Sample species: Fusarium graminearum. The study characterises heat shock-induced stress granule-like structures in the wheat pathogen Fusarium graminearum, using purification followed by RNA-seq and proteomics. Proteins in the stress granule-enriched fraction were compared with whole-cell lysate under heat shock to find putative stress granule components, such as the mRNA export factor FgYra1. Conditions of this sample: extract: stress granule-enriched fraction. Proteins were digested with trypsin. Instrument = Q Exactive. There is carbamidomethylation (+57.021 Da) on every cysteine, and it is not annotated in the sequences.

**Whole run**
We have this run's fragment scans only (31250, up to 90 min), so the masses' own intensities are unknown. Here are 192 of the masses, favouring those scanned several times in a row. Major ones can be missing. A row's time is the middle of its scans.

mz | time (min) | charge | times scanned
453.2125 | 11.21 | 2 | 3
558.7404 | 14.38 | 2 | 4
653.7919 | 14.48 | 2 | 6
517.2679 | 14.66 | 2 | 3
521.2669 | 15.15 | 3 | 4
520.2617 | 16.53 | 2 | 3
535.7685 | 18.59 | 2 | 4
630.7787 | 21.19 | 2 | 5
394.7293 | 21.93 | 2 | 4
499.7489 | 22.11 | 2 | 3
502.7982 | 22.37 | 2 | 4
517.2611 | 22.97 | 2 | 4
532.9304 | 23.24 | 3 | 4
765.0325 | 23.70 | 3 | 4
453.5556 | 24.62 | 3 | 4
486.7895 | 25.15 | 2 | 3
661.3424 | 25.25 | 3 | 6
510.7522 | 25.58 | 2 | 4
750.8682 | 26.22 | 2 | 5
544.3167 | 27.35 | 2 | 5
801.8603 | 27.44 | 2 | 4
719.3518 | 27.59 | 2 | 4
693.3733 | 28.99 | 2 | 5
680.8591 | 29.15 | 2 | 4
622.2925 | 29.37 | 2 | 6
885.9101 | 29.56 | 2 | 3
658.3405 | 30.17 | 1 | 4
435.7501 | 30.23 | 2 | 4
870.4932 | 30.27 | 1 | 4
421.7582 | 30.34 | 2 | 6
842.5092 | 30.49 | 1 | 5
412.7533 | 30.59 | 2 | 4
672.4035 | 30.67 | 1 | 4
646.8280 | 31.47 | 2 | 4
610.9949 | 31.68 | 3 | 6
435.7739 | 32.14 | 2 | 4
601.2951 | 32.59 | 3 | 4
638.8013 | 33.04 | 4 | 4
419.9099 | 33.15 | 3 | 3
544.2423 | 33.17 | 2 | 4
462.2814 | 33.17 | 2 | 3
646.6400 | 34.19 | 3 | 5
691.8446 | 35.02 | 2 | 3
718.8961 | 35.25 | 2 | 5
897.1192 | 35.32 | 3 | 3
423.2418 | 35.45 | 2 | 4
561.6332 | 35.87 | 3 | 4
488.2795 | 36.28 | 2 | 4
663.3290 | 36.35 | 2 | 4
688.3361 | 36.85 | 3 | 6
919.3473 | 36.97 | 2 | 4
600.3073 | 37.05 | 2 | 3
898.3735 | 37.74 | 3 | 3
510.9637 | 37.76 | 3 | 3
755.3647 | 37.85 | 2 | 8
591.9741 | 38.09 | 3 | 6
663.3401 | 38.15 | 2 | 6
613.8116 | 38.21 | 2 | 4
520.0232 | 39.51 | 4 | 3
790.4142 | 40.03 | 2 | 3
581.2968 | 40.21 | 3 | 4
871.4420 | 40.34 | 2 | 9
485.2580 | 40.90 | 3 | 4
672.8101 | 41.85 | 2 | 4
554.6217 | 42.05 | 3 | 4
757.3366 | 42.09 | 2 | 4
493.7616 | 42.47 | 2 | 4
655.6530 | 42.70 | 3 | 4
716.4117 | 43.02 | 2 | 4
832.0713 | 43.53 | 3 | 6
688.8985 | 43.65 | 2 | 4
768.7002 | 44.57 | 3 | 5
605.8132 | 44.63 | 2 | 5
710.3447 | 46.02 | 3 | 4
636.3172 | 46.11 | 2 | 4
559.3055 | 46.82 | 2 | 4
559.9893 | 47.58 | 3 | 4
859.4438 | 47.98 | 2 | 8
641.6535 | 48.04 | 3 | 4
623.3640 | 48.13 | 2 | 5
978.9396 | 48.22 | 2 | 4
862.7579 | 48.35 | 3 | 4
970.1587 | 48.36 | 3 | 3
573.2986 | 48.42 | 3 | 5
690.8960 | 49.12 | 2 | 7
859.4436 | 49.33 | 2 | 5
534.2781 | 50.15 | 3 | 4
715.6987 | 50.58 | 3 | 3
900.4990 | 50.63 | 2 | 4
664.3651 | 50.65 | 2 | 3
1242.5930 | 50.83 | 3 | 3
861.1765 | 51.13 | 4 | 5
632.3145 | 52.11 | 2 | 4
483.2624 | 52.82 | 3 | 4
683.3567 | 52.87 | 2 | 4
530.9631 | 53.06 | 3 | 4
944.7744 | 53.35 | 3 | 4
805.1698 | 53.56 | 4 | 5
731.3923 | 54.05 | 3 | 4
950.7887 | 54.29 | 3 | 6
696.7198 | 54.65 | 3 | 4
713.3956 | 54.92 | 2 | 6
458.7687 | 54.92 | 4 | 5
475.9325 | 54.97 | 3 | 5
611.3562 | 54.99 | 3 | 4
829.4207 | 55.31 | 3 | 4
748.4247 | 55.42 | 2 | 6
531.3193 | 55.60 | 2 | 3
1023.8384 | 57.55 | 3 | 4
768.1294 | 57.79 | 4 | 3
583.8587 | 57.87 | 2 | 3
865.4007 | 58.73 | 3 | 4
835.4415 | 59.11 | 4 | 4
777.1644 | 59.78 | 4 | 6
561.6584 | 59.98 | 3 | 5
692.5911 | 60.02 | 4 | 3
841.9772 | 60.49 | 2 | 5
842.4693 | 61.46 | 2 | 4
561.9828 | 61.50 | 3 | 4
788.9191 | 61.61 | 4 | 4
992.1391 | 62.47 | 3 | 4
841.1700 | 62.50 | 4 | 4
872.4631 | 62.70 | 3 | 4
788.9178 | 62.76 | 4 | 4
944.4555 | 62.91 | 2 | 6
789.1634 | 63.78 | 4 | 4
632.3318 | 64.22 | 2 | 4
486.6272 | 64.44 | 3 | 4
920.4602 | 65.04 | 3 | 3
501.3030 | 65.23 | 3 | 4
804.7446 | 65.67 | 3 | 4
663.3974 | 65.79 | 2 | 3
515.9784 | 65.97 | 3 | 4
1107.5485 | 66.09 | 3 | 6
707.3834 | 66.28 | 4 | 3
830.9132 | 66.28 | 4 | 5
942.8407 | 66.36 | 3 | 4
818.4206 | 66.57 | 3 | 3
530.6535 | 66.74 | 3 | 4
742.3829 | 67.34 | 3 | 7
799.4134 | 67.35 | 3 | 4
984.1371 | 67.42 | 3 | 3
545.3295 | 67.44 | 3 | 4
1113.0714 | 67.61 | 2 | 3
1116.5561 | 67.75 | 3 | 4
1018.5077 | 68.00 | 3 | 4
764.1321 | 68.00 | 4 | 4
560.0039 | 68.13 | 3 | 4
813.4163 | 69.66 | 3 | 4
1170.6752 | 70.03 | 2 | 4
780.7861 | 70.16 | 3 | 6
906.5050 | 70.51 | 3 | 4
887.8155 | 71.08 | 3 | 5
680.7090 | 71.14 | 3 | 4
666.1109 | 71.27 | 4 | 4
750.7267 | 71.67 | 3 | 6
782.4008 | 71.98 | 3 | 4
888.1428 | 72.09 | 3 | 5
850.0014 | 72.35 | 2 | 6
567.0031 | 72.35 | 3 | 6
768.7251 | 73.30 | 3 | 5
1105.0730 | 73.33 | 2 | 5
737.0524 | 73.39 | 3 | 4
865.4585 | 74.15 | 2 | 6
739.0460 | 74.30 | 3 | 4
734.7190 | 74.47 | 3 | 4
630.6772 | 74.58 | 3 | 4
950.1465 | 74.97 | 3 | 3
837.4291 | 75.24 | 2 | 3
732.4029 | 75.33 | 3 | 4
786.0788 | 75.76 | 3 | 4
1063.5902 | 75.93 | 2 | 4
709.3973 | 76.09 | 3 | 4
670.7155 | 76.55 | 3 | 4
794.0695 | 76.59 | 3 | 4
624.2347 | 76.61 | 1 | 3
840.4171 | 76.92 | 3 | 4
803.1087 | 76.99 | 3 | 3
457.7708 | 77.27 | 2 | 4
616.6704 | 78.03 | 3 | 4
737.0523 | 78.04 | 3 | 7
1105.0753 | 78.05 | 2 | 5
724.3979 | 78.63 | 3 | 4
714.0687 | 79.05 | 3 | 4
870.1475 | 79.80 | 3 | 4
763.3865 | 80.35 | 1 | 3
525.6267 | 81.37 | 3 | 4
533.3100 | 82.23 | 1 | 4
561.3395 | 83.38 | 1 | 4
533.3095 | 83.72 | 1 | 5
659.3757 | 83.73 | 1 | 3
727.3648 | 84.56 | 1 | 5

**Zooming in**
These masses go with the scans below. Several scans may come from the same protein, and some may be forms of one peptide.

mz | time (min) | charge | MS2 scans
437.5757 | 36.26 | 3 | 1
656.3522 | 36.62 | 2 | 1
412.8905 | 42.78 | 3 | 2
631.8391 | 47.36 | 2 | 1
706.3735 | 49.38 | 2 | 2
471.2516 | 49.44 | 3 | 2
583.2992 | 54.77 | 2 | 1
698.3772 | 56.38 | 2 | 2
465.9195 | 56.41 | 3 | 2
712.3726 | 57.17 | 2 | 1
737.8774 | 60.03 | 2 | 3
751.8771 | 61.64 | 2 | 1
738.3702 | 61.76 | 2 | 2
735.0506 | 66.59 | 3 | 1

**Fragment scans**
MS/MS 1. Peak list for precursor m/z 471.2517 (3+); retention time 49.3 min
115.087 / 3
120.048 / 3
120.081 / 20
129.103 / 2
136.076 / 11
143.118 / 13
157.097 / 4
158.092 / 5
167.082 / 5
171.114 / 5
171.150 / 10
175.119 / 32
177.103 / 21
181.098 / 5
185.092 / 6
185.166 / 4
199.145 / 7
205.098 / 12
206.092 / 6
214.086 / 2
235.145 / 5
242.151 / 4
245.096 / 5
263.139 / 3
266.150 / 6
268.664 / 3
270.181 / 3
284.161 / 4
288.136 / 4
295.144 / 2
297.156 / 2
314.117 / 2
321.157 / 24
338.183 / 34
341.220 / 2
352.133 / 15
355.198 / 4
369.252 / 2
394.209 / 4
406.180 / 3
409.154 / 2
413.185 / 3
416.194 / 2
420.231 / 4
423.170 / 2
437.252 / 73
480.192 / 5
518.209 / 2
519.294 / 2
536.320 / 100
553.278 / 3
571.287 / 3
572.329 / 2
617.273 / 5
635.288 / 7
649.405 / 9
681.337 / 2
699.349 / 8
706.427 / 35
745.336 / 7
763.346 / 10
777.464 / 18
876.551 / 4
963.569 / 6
ID: GFM(ox)PSVAGIVVYR (prob. 99%)
Protein: ADP/ATP translocase (FUG_LOCUS355984, A0A2H3FKN8, Gibberella zeae)
What each peak is: y1 at 175.119; y2 at 338.183; y3 at 437.252; y4 at 536.320; y4(2+) at 268.664; y5 at 649.405; y6 at 706.427; y7 at 777.464; y9 at 963.569; b2 at 205.098; b3 at 352.133; b6 at 635.288; b8 at 763.346; y1-NH3 at 158.092; y2-NH3 at 321.157; y4-NH3 at 519.294; b3-CH4SO at 288.136; b5-H2O at 518.209; b6-CH4SO at 571.287; b6-H2O at 617.273; b8-CH4SO at 699.349; b8-H2O at 745.336; a2 at 177.103; int(VA-CO) at 143.118; int(PS-CO) at 157.097; int(PS-H2O) at 167.082; int(VA) at 171.114; int(VV-CO) at 171.150; int(PS) at 185.092; int(VV) at 199.145; int(VY-CO) at 235.145; int(AGI) at 242.151; int(M(ox)P) at 245.096; int(VY) at 263.139; int(PSV-H2O) at 266.150; int(GIV) at 270.181; int(PSV) at 284.161; int(VAGI) at 341.220; int(PSVA) at 355.198; int(GIVV) at 369.252; imm F at 120.081; imm Y at 136.076

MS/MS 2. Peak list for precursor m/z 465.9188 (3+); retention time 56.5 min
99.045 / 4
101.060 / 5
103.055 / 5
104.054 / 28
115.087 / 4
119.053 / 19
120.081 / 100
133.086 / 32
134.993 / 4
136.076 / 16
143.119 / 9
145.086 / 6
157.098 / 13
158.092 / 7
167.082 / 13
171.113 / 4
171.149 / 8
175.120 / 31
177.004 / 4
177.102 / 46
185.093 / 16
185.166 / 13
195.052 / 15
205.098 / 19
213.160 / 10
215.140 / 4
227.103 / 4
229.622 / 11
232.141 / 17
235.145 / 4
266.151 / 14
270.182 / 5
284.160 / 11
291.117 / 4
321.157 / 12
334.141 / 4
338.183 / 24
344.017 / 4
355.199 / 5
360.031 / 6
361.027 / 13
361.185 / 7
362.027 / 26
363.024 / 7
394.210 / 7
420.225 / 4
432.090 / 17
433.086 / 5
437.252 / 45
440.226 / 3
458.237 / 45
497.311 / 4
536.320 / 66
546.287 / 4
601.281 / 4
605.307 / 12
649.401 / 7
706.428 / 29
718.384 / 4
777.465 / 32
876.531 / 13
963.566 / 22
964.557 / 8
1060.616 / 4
Relative to scan 1, the neutral mass is about 16.00 Da lighter. The peaks in common include that scan's y1, y2, y3, y4, y5, y6, y7 and y9.
ID: GFMPSVAGIVVYR (prob. 99%)
Protein: ADP/ATP translocase (FUG_LOCUS355984, A0A2H3FKN8, Gibberella zeae)
What each peak is: y1 at 175.120; y2 at 338.183; y3 at 437.252; y4 at 536.320; y5 at 649.401; y6 at 706.428; y7 at 777.465; y8 at 876.531; y9 at 963.566; y10 at 1060.616; b2 at 205.098; y1-NH3 at 158.092; y2-NH3 at 321.157; y3-NH3 at 420.225; b6-H2O at 601.281; a2 at 177.102; int(VA-CO) at 143.119; int(PS-CO) at 157.098; int(PS-H2O) at 167.082; int(VA) at 171.113; int(PS) at 185.093; int(IV-CO) at 185.166; int(IV) at 213.160; int(PSV-H2O) at 266.151; int(GIV) at 270.182; int(PSV) at 284.160; int(PSVA) at 355.199; imm M at 104.054; imm F at 120.081; imm Y at 136.076

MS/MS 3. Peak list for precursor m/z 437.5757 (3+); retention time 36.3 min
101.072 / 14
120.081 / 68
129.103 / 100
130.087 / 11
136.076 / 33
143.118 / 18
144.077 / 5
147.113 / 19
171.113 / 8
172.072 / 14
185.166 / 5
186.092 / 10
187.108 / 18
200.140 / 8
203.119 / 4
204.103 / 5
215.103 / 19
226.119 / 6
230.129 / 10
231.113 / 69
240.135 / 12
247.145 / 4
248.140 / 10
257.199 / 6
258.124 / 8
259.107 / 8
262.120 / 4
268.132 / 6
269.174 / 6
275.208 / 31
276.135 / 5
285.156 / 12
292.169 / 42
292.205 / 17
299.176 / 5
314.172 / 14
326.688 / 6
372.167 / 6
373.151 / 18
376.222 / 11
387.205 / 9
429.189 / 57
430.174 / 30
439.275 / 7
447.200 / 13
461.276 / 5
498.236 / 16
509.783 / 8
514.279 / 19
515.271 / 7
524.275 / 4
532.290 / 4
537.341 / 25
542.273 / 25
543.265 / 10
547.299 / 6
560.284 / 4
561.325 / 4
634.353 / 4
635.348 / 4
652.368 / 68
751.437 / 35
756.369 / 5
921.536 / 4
ID: QFNGLVDVYKK (prob. 99%)
Protein: ADP/ATP translocase (FUG_LOCUS355984, A0A2H3FKN8, Gibberella zeae)
What each peak is: y1 at 147.113; y2 at 275.208; y4 at 537.341; y4(2+) at 269.174; y5 at 652.368; y5(2+) at 326.688; y6 at 751.437; y6(2+) at 376.222; y8 at 921.536; y8(2+) at 461.276; b2 at 276.135; b4 at 447.200; b5 at 560.284; y1-H2O at 129.103; y1-NH3 at 130.087; y2-H2O at 257.199; y5-H2O at 634.353; y9-NH3(2+) at 509.783; b2-H2O at 258.124; b2-NH3 at 259.107; b3-H2O at 372.167; b3-NH3 at 373.151; b4-H2O at 429.189; b4-NH3 at 430.174; b5-H2O at 542.273; b7-H2O at 756.369; a1 at 101.072; a2 at 248.140; a5 at 532.290; int(GL-CO) at 143.118; int(NG-CO) at 144.077; int(GL) at 171.113; int(NG) at 172.072; int(VD-CO) at 187.108; int(VD) at 215.103; int(FN) at 262.120; int(NGL) at 285.156; int(YK) at 292.169; int(VDV) at 314.172; imm F at 120.081; imm Y at 136.076

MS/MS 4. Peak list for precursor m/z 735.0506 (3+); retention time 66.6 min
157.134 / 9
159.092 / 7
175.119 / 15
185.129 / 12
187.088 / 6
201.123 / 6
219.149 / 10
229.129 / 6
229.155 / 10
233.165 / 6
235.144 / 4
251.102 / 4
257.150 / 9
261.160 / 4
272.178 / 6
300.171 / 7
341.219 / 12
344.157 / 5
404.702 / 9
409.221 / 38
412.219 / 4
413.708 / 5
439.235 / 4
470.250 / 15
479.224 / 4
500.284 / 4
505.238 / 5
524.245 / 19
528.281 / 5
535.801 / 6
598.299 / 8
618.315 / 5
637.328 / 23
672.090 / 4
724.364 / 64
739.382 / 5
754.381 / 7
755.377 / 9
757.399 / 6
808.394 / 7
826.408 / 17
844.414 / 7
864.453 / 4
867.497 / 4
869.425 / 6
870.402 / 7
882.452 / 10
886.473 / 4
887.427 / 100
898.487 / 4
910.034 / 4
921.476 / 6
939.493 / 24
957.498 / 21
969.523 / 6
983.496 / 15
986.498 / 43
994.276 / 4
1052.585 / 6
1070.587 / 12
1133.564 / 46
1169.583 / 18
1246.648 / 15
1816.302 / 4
ID: LASGGAAGATSLLFVYSLDYAR (prob. 99%)
Protein: ADP/ATP translocase (FUG_LOCUS355984, A0A2H3FKN8, Gibberella zeae)
What each peak is: y1 at 175.119; y3 at 409.221; y4 at 524.245; y5 at 637.328; y6 at 724.364; y7 at 887.427; y8 at 986.498; y9 at 1133.564; y10 at 1246.648; b2 at 185.129; b7 at 528.281; b11 at 844.414; b12 at 957.498; b13 at 1070.587; y2-NH3 at 229.129; y7-H2O at 869.425; y7-NH3 at 870.402; b6-H2O at 439.235; b10-H2O at 739.382; b11-H2O at 826.408; b12-H2O at 939.493; b13-H2O at 1052.585; a2 at 157.134; a7 at 500.284; int(SL) at 201.123; int(LF-CO) at 233.165; int(YS) at 251.102; int(LF) at 261.160

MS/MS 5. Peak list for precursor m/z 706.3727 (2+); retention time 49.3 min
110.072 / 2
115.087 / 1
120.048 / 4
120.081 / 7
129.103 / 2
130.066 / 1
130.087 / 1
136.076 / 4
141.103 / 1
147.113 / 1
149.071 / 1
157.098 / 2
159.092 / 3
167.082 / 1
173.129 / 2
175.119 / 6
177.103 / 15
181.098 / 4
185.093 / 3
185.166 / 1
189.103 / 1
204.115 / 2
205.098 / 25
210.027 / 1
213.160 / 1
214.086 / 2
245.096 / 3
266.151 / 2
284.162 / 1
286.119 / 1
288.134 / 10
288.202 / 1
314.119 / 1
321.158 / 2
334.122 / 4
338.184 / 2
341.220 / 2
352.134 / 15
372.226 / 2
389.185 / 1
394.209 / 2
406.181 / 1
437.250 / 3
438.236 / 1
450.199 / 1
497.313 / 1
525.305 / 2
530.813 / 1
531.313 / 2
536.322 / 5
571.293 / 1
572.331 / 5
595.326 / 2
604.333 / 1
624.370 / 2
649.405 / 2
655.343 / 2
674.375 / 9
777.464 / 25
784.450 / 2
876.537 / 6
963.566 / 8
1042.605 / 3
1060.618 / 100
Same neutral mass as scan 1, in a different charge state and at about the same time. Recurring here: scan 1's b3, y1, y2, y3, y4, y5, y7 and y9.
ID: GFM(ox)PSVAGIVVYR (prob. 99%)
Protein: ADP/ATP translocase (FUG_LOCUS355984, A0A2H3FKN8, Gibberella zeae)
What each peak is: y1 at 175.119; y2 at 338.184; y3 at 437.250; y4 at 536.322; y5 at 649.405; y7 at 777.464; y8 at 876.537; y9 at 963.566; y10 at 1060.618; y10(2+) at 530.813; y11(2+) at 604.333; b2 at 205.098; b3 at 352.134; y2-NH3 at 321.158; y10-H2O at 1042.605; y11-CH4SO(2+) at 572.331; y11-H2O(2+) at 595.326; b3-CH4SO at 288.134; b3-H2O at 334.122; b6-CH4SO at 571.293; a2 at 177.103; precursor-CH4SO(2+) at 674.375; int(PS-CO) at 157.098; int(PS-H2O) at 167.082; int(PS) at 185.093; int(IV-CO) at 185.166; int(IV) at 213.160; int(M(ox)P) at 245.096; int(PSV-H2O) at 266.151; int(PSV) at 284.162; int(VAGI) at 341.220; int(PSVAGI) at 525.305; imm F at 120.081; imm Y at 136.076; y10(2+) 13C at 531.313

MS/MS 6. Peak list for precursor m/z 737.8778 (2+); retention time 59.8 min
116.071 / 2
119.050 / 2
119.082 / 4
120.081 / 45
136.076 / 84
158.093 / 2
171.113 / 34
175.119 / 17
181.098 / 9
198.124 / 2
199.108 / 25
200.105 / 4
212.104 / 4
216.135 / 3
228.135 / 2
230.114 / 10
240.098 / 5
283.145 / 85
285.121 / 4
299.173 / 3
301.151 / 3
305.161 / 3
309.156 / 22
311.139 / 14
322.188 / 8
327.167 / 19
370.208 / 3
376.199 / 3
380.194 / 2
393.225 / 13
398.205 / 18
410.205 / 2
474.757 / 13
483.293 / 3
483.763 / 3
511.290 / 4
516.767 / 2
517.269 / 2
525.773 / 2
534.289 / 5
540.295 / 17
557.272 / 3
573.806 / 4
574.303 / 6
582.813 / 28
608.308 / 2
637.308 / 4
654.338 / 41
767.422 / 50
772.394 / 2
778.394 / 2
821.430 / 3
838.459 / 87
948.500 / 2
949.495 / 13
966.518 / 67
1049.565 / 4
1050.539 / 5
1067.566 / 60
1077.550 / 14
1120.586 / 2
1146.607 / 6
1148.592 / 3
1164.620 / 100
ID: YFPTQALNFAFR (prob. 99%)
Protein: ADP/ATP translocase (FUG_LOCUS355984, A0A2H3FKN8, Gibberella zeae)
What each peak is: y1 at 175.119; y2 at 322.188; y3 at 393.225; y4 at 540.295; y5 at 654.338; y6 at 767.422; y7 at 838.459; y8 at 966.518; y8(2+) at 483.763; y9 at 1067.566; y9(2+) at 534.289; y10 at 1164.620; y10(2+) at 582.813; b2 at 311.139; b7 at 821.430; y1-NH3 at 158.093; y2-NH3 at 305.161; y3-NH3 at 376.199; y8-NH3 at 949.495; y9-H2O at 1049.565; y9-NH3 at 1050.539; y9-NH3(2+) at 525.773; y10-H2O at 1146.607; y10-H2O(2+) at 573.806; y10-NH3(2+) at 574.303; a2 at 283.145; a3 at 380.194; int(PT-CO) at 171.113; int(PT-H2O) at 181.098; int(PT) at 199.108; int(QA) at 200.105; int(TQ-H2O) at 212.104; int(LN) at 228.135; int(TQ) at 230.114; int(ALN) at 299.173; int(TQA) at 301.151; int(PTQ-H2O) at 309.156; int(PTQ) at 327.167; int(PTQA) at 398.205; int(PTQAL) at 511.290; imm F at 120.081; imm Y at 136.076

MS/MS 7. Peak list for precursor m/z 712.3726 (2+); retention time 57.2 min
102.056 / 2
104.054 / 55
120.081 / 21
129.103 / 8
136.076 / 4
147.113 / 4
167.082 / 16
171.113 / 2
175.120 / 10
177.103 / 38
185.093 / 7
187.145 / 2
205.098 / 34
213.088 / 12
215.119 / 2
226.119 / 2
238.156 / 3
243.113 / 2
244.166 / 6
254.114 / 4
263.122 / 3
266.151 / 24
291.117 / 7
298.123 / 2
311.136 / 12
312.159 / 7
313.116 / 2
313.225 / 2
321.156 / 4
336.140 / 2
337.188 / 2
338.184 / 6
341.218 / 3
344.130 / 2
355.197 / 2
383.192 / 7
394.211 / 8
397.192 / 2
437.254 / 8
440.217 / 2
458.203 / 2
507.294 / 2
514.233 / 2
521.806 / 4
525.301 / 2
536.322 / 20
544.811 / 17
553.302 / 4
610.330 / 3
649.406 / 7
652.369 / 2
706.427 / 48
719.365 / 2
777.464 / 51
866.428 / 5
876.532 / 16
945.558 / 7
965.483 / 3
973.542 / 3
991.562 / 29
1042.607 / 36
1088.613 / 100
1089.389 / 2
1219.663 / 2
Relative to scan 2, the neutral mass is about 28.00 Da heavier. The peaks in common include scan 2's y1, y2, y3, y4, y5, y6, y7 and y8. Shifted by that mass: that scan's y9 to 991.562, y10 to 1088.613.
ID: GFMPS(fo)VAGIVVYR (prob. 90%)
Protein: ADP/ATP translocase (FUG_LOCUS355984, A0A2H3FKN8, Gibberella zeae)
What each peak is: y1 at 175.120; y2 at 338.184; y3 at 437.254; y4 at 536.322; y5 at 649.406; y6 at 706.427; y7 at 777.464; y8 at 876.532; y9 at 991.562; y10 at 1088.613; y10(2+) at 544.811; y11 at 1219.663; y11(2+) at 610.330; b2 at 205.098; b3 at 336.140; y2-NH3 at 321.156; y9-H2O at 973.542; a2 at 177.103; int(VA) at 171.113; int(PS(fo)-CO) at 185.093; int(PS(fo)) at 213.088; int(PS(fo)V) at 312.159; int(VAGI) at 341.218; int(MPS(fo)) at 344.130; int(PS(fo)VA) at 383.192; int(PS(fo)VAG) at 440.217; int(PS(fo)VAGI) at 553.302; imm M at 104.054; imm F at 120.081; imm Y at 136.076

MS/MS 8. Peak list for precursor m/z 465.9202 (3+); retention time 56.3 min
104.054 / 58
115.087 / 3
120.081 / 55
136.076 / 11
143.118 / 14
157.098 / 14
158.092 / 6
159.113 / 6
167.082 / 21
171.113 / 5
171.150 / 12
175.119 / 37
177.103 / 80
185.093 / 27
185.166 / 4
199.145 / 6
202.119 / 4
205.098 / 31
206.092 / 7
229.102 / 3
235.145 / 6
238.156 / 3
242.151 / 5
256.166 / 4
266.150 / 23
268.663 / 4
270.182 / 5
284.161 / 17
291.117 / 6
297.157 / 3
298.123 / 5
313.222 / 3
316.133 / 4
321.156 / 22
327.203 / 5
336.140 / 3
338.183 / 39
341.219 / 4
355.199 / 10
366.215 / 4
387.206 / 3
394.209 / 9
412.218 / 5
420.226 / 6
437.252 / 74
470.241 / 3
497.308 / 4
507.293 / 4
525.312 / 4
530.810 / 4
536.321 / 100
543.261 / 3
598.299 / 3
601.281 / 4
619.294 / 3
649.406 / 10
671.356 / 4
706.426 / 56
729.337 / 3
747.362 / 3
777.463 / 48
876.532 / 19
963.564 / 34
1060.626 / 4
Same precursor as scan 2 and at about the same time. The peaks in common include that scan's y3, y4, y5, y6, y7, y8, y9 and y10.
ID: GFMPSVAGIVVYR (prob. 99%)
Protein: ADP/ATP translocase (FUG_LOCUS355984, A0A2H3FKN8, Gibberella zeae)
What each peak is: y1 at 175.119; y2 at 338.183; y3 at 437.252; y4 at 536.321; y4(2+) at 268.663; y5 at 649.406; y6 at 706.426; y7 at 777.463; y8 at 876.532; y9 at 963.564; y10 at 1060.626; y10(2+) at 530.810; b2 at 205.098; b3 at 336.140; b6 at 619.294; y1-NH3 at 158.092; y2-NH3 at 321.156; y3-NH3 at 420.226; b6-H2O at 601.281; b8-H2O at 729.337; a2 at 177.103; int(VA-CO) at 143.118; int(PS-CO) at 157.098; int(PS-H2O) at 167.082; int(VA) at 171.113; int(VV-CO) at 171.150; int(PS) at 185.093; int(VV) at 199.145; int(MP) at 229.102; int(AGI) at 242.151; int(PSV-H2O) at 266.150; int(GIV) at 270.182; int(PSV) at 284.161; int(MPS-H2O) at 298.123; int(MPS) at 316.133; int(VAGI) at 341.219; int(PSVA) at 355.199; int(PSVAG) at 412.218; imm M at 104.054; imm F at 120.081; imm Y at 136.076

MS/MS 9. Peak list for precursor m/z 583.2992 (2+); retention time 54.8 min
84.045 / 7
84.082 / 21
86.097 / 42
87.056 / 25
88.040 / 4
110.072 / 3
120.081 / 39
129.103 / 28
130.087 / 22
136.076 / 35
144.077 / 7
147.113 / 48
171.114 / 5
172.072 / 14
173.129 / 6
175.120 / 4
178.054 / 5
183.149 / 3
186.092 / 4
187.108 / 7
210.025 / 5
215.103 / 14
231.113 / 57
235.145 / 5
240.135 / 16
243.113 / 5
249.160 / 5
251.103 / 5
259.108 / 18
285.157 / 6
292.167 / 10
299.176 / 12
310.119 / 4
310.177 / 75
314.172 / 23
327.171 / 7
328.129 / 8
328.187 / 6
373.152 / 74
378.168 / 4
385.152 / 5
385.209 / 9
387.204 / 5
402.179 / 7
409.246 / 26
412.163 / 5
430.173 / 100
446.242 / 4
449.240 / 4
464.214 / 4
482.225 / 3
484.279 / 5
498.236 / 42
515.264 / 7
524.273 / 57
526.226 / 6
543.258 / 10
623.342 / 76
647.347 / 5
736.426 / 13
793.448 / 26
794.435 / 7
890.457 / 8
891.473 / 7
ID: (pyro)-QFNGLVDVYK (prob. 99%)
Protein: ADP/ATP translocase (FUG_LOCUS355984, A0A2H3FKN8, Gibberella zeae)
What each peak is: y1 at 147.113; y2 at 310.177; y3 at 409.246; y4 at 524.273; y5 at 623.342; y6 at 736.426; y7 at 793.448; b2 at 259.108; b3 at 373.152; b4 at 430.173; b5 at 543.258; y1-H2O at 129.103; y1-NH3 at 130.087; y2-H2O at 292.167; y8-NH3 at 890.457; b4-H2O at 412.163; b5-NH3 at 526.226; a1 at 84.045; a2 at 231.113; a4 at 402.179; a5 at 515.264; int(NG-CO) at 144.077; int(GL) at 171.114; int(NG) at 172.072; int(VD-CO) at 187.108; int(VD) at 215.103; int(NGL) at 285.157; int(VDV) at 314.172; int(LVD) at 328.187; int(DVY) at 378.168; int(GLVD) at 385.209; imm K-NH3 at 84.082; imm L/I at 86.097; imm N at 87.056; imm D at 88.040; imm F at 120.081; imm Y at 136.076

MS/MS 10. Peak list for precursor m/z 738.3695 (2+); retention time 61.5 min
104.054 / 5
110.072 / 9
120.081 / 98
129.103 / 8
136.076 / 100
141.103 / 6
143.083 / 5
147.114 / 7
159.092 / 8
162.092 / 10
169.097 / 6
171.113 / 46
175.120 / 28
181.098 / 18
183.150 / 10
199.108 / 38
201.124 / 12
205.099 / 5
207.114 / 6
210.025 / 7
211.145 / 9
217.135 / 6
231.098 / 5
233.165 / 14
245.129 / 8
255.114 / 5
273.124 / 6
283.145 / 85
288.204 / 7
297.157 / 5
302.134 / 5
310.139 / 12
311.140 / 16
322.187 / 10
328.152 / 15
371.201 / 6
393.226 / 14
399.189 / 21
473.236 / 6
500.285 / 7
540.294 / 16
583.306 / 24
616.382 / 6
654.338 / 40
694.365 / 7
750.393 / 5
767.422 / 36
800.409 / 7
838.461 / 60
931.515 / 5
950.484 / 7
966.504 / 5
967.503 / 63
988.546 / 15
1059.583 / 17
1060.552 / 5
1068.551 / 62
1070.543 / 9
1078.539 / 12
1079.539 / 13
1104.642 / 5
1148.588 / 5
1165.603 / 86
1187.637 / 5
Against scan 6, this peptide measures about 0.98 Da heavier. Recurring here: scan 6's b2, y1, y2, y3, y4, y5, y6 and y7. Shifted by that mass, divided by the ion's charge: that scan's y8 to 967.503, y9 to 1068.551, y10 to 1165.603, y10(2+) to 583.306.
ID: YFPTQ(deam)ALNFAFR (prob. 99%)
Protein: ADP/ATP translocase (FUG_LOCUS355984, A0A2H3FKN8, Gibberella zeae)
What each peak is: y1 at 175.120; y2 at 322.187; y3 at 393.226; y4 at 540.294; y5 at 654.338; y6 at 767.422; y7 at 838.461; y8 at 967.503; y9 at 1068.551; y10 at 1165.603; y10(2+) at 583.306; b2 at 311.140; y6-NH3 at 750.393; y8-NH3 at 950.484; a2 at 283.145; int(PT-CO) at 171.113; int(PT-H2O) at 181.098; int(PT) at 199.108; int(FP-CO) at 217.135; int(TQ(deam)) at 231.098; int(FP) at 245.129; int(TQ(deam)A) at 302.134; int(PTQ(deam)-H2O) at 310.139; int(PTQ(deam)) at 328.152; int(PTQ(deam)A) at 399.189; imm F at 120.081; imm Y at 136.076

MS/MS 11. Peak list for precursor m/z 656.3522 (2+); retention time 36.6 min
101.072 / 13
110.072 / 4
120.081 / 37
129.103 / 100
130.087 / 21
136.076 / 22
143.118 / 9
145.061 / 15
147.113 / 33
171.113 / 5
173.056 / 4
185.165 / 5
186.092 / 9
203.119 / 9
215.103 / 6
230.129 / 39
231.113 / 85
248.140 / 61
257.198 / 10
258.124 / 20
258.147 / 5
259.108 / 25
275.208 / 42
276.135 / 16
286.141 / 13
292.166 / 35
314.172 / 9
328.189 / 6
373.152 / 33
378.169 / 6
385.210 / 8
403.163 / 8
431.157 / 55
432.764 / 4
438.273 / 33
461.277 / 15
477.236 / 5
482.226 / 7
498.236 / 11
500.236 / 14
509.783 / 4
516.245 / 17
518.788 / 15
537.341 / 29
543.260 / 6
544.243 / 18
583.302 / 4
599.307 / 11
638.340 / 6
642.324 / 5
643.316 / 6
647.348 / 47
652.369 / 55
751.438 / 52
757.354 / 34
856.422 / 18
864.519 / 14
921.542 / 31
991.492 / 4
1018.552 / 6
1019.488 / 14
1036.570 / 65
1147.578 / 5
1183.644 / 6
Compared with scan 3, this peptide measures about 0.98 Da heavier. Shared peaks include that scan's b2, y1, y2, y4, y5, y6, y8 and y8(2+).
ID: QFN(deam)GLVDVYKK (prob. 99%)
Protein: ADP/ATP translocase (FUG_LOCUS355984, A0A2H3FKN8, Gibberella zeae)
What each peak is: y1 at 147.113; y2 at 275.208; y3 at 438.273; y4 at 537.341; y5 at 652.369; y6 at 751.438; y7 at 864.519; y7(2+) at 432.764; y8 at 921.542; y8(2+) at 461.277; y9 at 1036.570; y9(2+) at 518.788; y10 at 1183.644; b2 at 276.135; b10(2+) at 583.302; y1-H2O at 129.103; y1-NH3 at 130.087; y2-H2O at 257.198; y9-H2O at 1018.552; y9-H2O(2+) at 509.783; b2-H2O at 258.124; b2-NH3 at 259.108; b3-H2O at 373.152; b4-NH3 at 431.157; b5-H2O at 543.260; b5-NH3 at 544.243; b6-H2O at 642.324; b6-NH3 at 643.316; b7-H2O at 757.354; b8-H2O at 856.422; b9-H2O at 1019.488; b10-H2O at 1147.578; a1 at 101.072; a2 at 248.140; precursor-H2O(2+) at 647.348; int(GL-CO) at 143.118; int(N(deam)G-CO) at 145.061; int(GL) at 171.113; int(N(deam)G) at 173.056; int(VD) at 215.103; int(N(deam)GL) at 286.141; int(YK) at 292.166; int(VDV) at 314.172; int(LVD) at 328.189; int(DVY) at 378.169; int(N(deam)GLV) at 385.210; int(VDVY) at 477.236; imm F at 120.081; imm Y at 136.076

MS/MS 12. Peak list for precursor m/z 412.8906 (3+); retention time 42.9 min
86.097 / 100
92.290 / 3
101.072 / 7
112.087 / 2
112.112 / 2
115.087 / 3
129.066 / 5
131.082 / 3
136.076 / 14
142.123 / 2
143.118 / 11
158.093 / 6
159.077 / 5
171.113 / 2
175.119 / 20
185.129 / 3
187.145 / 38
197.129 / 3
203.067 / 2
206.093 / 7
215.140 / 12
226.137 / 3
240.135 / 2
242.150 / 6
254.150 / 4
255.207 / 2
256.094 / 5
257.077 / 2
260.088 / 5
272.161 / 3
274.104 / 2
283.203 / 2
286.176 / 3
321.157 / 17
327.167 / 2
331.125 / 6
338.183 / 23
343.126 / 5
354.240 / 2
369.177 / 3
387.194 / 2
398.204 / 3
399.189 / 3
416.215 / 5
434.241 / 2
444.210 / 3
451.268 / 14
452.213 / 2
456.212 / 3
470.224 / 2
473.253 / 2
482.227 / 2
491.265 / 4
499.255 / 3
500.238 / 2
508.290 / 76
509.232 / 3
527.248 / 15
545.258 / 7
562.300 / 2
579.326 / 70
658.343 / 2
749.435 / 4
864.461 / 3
ID: TLASDGIAGLYR (prob. 99%)
Protein: ADP/ATP translocase (FUG_LOCUS355984, A0A2H3FKN8, Gibberella zeae)
What each peak is: y1 at 175.119; y2 at 338.183; y3 at 451.268; y3(2+) at 226.137; y4 at 508.290; y5 at 579.326; y7 at 749.435; y8 at 864.461; b2 at 215.140; b3 at 286.176; b6 at 545.258; b7 at 658.343; y1-NH3 at 158.093; y2-NH3 at 321.157; y3-NH3 at 434.241; y4-NH3 at 491.265; y5-NH3 at 562.300; b2-H2O at 197.129; b5-H2O at 470.224; b6-H2O at 527.248; a2 at 187.145; int(AG-CO) at 101.072; int(AG) at 129.066; int(AS-CO) at 131.082; int(GI-CO) at 143.118; int(AS) at 159.077; int(GI) at 171.113; int(LA) at 185.129; int(SD) at 203.067; int(GIA) at 242.150; int(LAS-H2O) at 254.150; int(ASD-H2O) at 256.094; int(SDG) at 260.088; int(LAS) at 272.161; int(ASD) at 274.104; int(ASDG) at 331.125; imm L/I at 86.097; imm R-NH3 at 112.087; imm Y at 136.076

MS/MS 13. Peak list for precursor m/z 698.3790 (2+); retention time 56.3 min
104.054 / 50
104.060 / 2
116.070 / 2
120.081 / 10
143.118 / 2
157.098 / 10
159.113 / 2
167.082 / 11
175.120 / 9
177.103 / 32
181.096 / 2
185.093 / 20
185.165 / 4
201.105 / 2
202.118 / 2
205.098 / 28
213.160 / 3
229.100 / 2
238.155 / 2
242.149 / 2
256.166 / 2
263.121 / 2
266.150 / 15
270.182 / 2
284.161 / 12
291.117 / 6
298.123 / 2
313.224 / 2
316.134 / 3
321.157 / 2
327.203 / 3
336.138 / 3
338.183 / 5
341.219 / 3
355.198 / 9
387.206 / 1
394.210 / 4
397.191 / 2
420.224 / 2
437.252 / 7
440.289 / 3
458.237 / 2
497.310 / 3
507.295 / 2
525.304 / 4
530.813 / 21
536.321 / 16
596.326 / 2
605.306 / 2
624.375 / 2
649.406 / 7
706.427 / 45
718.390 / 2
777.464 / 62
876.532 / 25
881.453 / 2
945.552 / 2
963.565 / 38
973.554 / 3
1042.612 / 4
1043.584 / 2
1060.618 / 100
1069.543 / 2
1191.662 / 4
The same neutral mass as scan 8, at another charge and at about the same time. The peaks in common include that scan's y4, y5, y6, y7, y8, y9, y10 and y10(2+).
ID: GFMPSVAGIVVYR (prob. 99%)
Protein: ADP/ATP translocase (FUG_LOCUS355984, A0A2H3FKN8, Gibberella zeae)
What each peak is: y1 at 175.120; y2 at 338.183; y3 at 437.252; y4 at 536.321; y5 at 649.406; y6 at 706.427; y7 at 777.464; y8 at 876.532; y9 at 963.565; y10 at 1060.618; y10(2+) at 530.813; y11 at 1191.662; b2 at 205.098; b3 at 336.138; y2-NH3 at 321.157; y3-NH3 at 420.224; y9-H2O at 945.552; y10-H2O at 1042.612; y10-NH3 at 1043.584; a2 at 177.103; int(PS-CO) at 157.098; int(PS-H2O) at 167.082; int(PS) at 185.093; int(IV-CO) at 185.165; int(MP-CO) at 201.105; int(IV) at 213.160; int(MP) at 229.100; int(AGI) at 242.149; int(PSV-H2O) at 266.150; int(GIV) at 270.182; int(PSV) at 284.161; int(MPS-H2O) at 298.123; int(MPS) at 316.134; int(VAGI) at 341.219; int(PSVA) at 355.198; int(PSVAGI) at 525.304; imm M at 104.054; imm F at 120.081

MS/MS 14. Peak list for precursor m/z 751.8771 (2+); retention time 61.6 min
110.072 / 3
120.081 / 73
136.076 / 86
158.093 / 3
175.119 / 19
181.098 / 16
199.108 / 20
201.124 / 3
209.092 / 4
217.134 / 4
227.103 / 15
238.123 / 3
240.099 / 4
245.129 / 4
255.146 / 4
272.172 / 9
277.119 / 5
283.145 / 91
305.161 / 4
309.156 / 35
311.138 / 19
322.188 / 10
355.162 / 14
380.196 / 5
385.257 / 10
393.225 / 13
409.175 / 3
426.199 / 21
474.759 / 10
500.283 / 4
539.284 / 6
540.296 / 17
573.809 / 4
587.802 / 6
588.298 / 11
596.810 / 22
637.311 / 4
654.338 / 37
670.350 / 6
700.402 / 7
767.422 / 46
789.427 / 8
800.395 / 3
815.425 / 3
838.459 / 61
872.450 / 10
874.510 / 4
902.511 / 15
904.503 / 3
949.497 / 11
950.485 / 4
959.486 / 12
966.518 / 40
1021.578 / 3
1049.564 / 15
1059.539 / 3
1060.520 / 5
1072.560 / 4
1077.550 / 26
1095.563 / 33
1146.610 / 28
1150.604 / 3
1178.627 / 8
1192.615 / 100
Relative to scan 6, the neutral mass is about 28.00 Da heavier. The peaks in common include scan 6's y1, y2, y3, y4, y5, y6, y7 and y8. Shifted by that mass, divided by the ion's charge: that scan's y9 to 1095.563, y10 to 1192.615, y10(2+) to 596.810.
ID: YFPT(fo)QALNFAFR (prob. 90%)
Protein: ADP/ATP translocase (FUG_LOCUS355984, A0A2H3FKN8, Gibberella zeae)
What each peak is: y1 at 175.119; y2 at 322.188; y3 at 393.225; y4 at 540.296; y5 at 654.338; y6 at 767.422; y7 at 838.459; y8 at 966.518; y9 at 1095.563; y10 at 1192.615; y10(2+) at 596.810; y11(2+) at 670.350; b2 at 311.138; y1-NH3 at 158.093; y2-NH3 at 305.161; y5-NH3 at 637.311; y8-NH3 at 949.497; y9-H2O at 1077.550; y9-H2O(2+) at 539.284; y10-H2O(2+) at 587.802; y10-NH3(2+) at 588.298; a2 at 283.145; a3 at 380.196; int(PT(fo)-CO) at 199.108; int(PT(fo)-H2O) at 209.092; int(FP-CO) at 217.134; int(PT(fo)) at 227.103; int(FP) at 245.129; int(PT(fo)Q) at 355.162; int(PT(fo)QA) at 426.199; imm F at 120.081; imm Y at 136.076

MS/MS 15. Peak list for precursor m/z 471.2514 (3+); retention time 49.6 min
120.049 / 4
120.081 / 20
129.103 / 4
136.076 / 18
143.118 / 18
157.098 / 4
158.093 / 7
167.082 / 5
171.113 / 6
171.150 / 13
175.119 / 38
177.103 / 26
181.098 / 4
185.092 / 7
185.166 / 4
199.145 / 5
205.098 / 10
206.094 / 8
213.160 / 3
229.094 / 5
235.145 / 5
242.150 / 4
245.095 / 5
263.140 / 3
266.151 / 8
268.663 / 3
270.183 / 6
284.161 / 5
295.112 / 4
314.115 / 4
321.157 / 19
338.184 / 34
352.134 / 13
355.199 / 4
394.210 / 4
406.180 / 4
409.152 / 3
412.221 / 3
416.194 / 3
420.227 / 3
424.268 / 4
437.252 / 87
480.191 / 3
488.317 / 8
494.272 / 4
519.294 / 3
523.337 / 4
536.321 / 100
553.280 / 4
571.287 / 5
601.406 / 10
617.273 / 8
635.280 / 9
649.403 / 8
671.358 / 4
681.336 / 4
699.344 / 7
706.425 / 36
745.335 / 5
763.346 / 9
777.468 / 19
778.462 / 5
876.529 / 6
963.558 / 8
The same precursor as scan 1 and at about the same time. Shared peaks include that scan's y2, y3, y4, y4(2+), y5, y6, y7 and y9.
ID: GFM(ox)PSVAGIVVYR (prob. 99%)
Protein: ADP/ATP translocase (FUG_LOCUS355984, A0A2H3FKN8, Gibberella zeae)
What each peak is: y1 at 175.119; y2 at 338.184; y3 at 437.252; y4 at 536.321; y4(2+) at 268.663; y5 at 649.403; y6 at 706.425; y7 at 777.468; y8 at 876.529; y9 at 963.558; b2 at 205.098; b3 at 352.134; b6 at 635.280; b8 at 763.346; y1-NH3 at 158.093; y2-NH3 at 321.157; y3-NH3 at 420.227; y4-NH3 at 519.294; b6-CH4SO at 571.287; b6-H2O at 617.273; b8-CH4SO at 699.344; b8-H2O at 745.335; a2 at 177.103; int(VA-CO) at 143.118; int(PS-CO) at 157.098; int(PS-H2O) at 167.082; int(VA) at 171.113; int(VV-CO) at 171.150; int(PS) at 185.092; int(IV-CO) at 185.166; int(VV) at 199.145; int(IV) at 213.160; int(VY-CO) at 235.145; int(AGI) at 242.150; int(M(ox)P) at 245.095; int(VY) at 263.140; int(PSV-H2O) at 266.151; int(GIV) at 270.183; int(PSV) at 284.161; int(FM(ox)) at 295.112; int(PSVA) at 355.199; int(PSVAG) at 412.221; imm F at 120.081; imm Y at 136.076

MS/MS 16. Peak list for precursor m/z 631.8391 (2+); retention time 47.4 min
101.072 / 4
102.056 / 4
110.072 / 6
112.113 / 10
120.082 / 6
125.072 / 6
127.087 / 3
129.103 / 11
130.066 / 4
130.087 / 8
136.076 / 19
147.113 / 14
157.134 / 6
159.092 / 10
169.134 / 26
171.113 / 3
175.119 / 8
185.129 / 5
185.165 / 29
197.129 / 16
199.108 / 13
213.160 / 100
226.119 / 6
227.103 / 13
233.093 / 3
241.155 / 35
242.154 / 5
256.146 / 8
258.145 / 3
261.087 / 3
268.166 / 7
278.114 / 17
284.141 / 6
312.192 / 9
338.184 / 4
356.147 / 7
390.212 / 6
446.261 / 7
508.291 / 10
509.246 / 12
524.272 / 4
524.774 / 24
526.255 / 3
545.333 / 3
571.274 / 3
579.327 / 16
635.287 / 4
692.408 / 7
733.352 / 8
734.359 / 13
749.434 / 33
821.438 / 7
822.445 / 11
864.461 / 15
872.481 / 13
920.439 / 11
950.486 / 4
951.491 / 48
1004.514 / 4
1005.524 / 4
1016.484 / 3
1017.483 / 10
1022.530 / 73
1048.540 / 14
Compared with scan 12, the neutral mass is about 26.01 Da heavier. The peaks in common include that scan's y1, y2, y4, y5, y7 and y8. Shifted by that mass: that scan's b2 to 241.155, b3 to 312.192, b6 to 571.274.
ID: (+26)-TLASDGIAGLYR (prob. 60%)
Protein: ADP/ATP translocase (FUG_LOCUS355984, A0A2H3FKN8, Gibberella zeae), if the peptide is right
What each peak is: y1 at 175.119; y2 at 338.184; y4 at 508.291; y5 at 579.327; y6 at 692.408; y7 at 749.434; y8 at 864.461; y9 at 951.491; y10 at 1022.530; b2 at 241.155; b3 at 312.192; b6 at 571.274; y10-H2O at 1004.514; a2 at 213.160; int(LA-CO) at 157.134; int(GI) at 171.113; int(LA) at 185.129; imm Y at 136.076; y10-H2O 13C at 1005.524

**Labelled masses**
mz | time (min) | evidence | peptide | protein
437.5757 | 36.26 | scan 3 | QFNGLVDVYKK | ADP/ATP translocase (A0A2H3FKN8)
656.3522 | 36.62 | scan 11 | QFN(deam)GLVDVYKK | ADP/ATP translocase (A0A2H3FKN8)
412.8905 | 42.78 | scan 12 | TLASDGIAGLYR | ADP/ATP translocase (A0A2H3FKN8)
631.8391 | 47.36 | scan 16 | (+26)-TLASDGIAGLYR (uncertain) | ADP/ATP translocase (A0A2H3FKN8), if the peptide is right
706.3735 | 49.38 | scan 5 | GFM(ox)PSVAGIVVYR | ADP/ATP translocase (A0A2H3FKN8)
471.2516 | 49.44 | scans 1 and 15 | GFM(ox)PSVAGIVVYR | ADP/ATP translocase (A0A2H3FKN8)
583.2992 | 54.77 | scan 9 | (pyro)-QFNGLVDVYK | ADP/ATP translocase (A0A2H3FKN8)
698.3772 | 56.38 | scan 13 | GFMPSVAGIVVYR | ADP/ATP translocase (A0A2H3FKN8)
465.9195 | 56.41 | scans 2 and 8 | GFMPSVAGIVVYR | ADP/ATP translocase (A0A2H3FKN8)
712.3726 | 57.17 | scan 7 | GFMPS(fo)VAGIVVYR | ADP/ATP translocase (A0A2H3FKN8)
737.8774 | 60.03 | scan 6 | YFPTQALNFAFR | ADP/ATP translocase (A0A2H3FKN8)
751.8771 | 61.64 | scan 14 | YFPT(fo)QALNFAFR | ADP/ATP translocase (A0A2H3FKN8)
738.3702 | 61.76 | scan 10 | YFPTQ(deam)ALNFAFR | ADP/ATP translocase (A0A2H3FKN8)
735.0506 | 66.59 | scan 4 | LASGGAAGATSLLFVYSLDYAR | ADP/ATP translocase (A0A2H3FKN8)

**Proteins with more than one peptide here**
- Scans 1, 2, 3, 4, 5, 6, 7, 8, 9, 10, 11, 12, 13, 14 and 15: 6 peptides of ADP/ATP translocase (FUG_LOCUS355984, A0A2H3FKN8, Gibberella zeae). These scans cover residues 89-100, 124-145 and 162-197 of its 311 residues. Scan 16 may belong here too.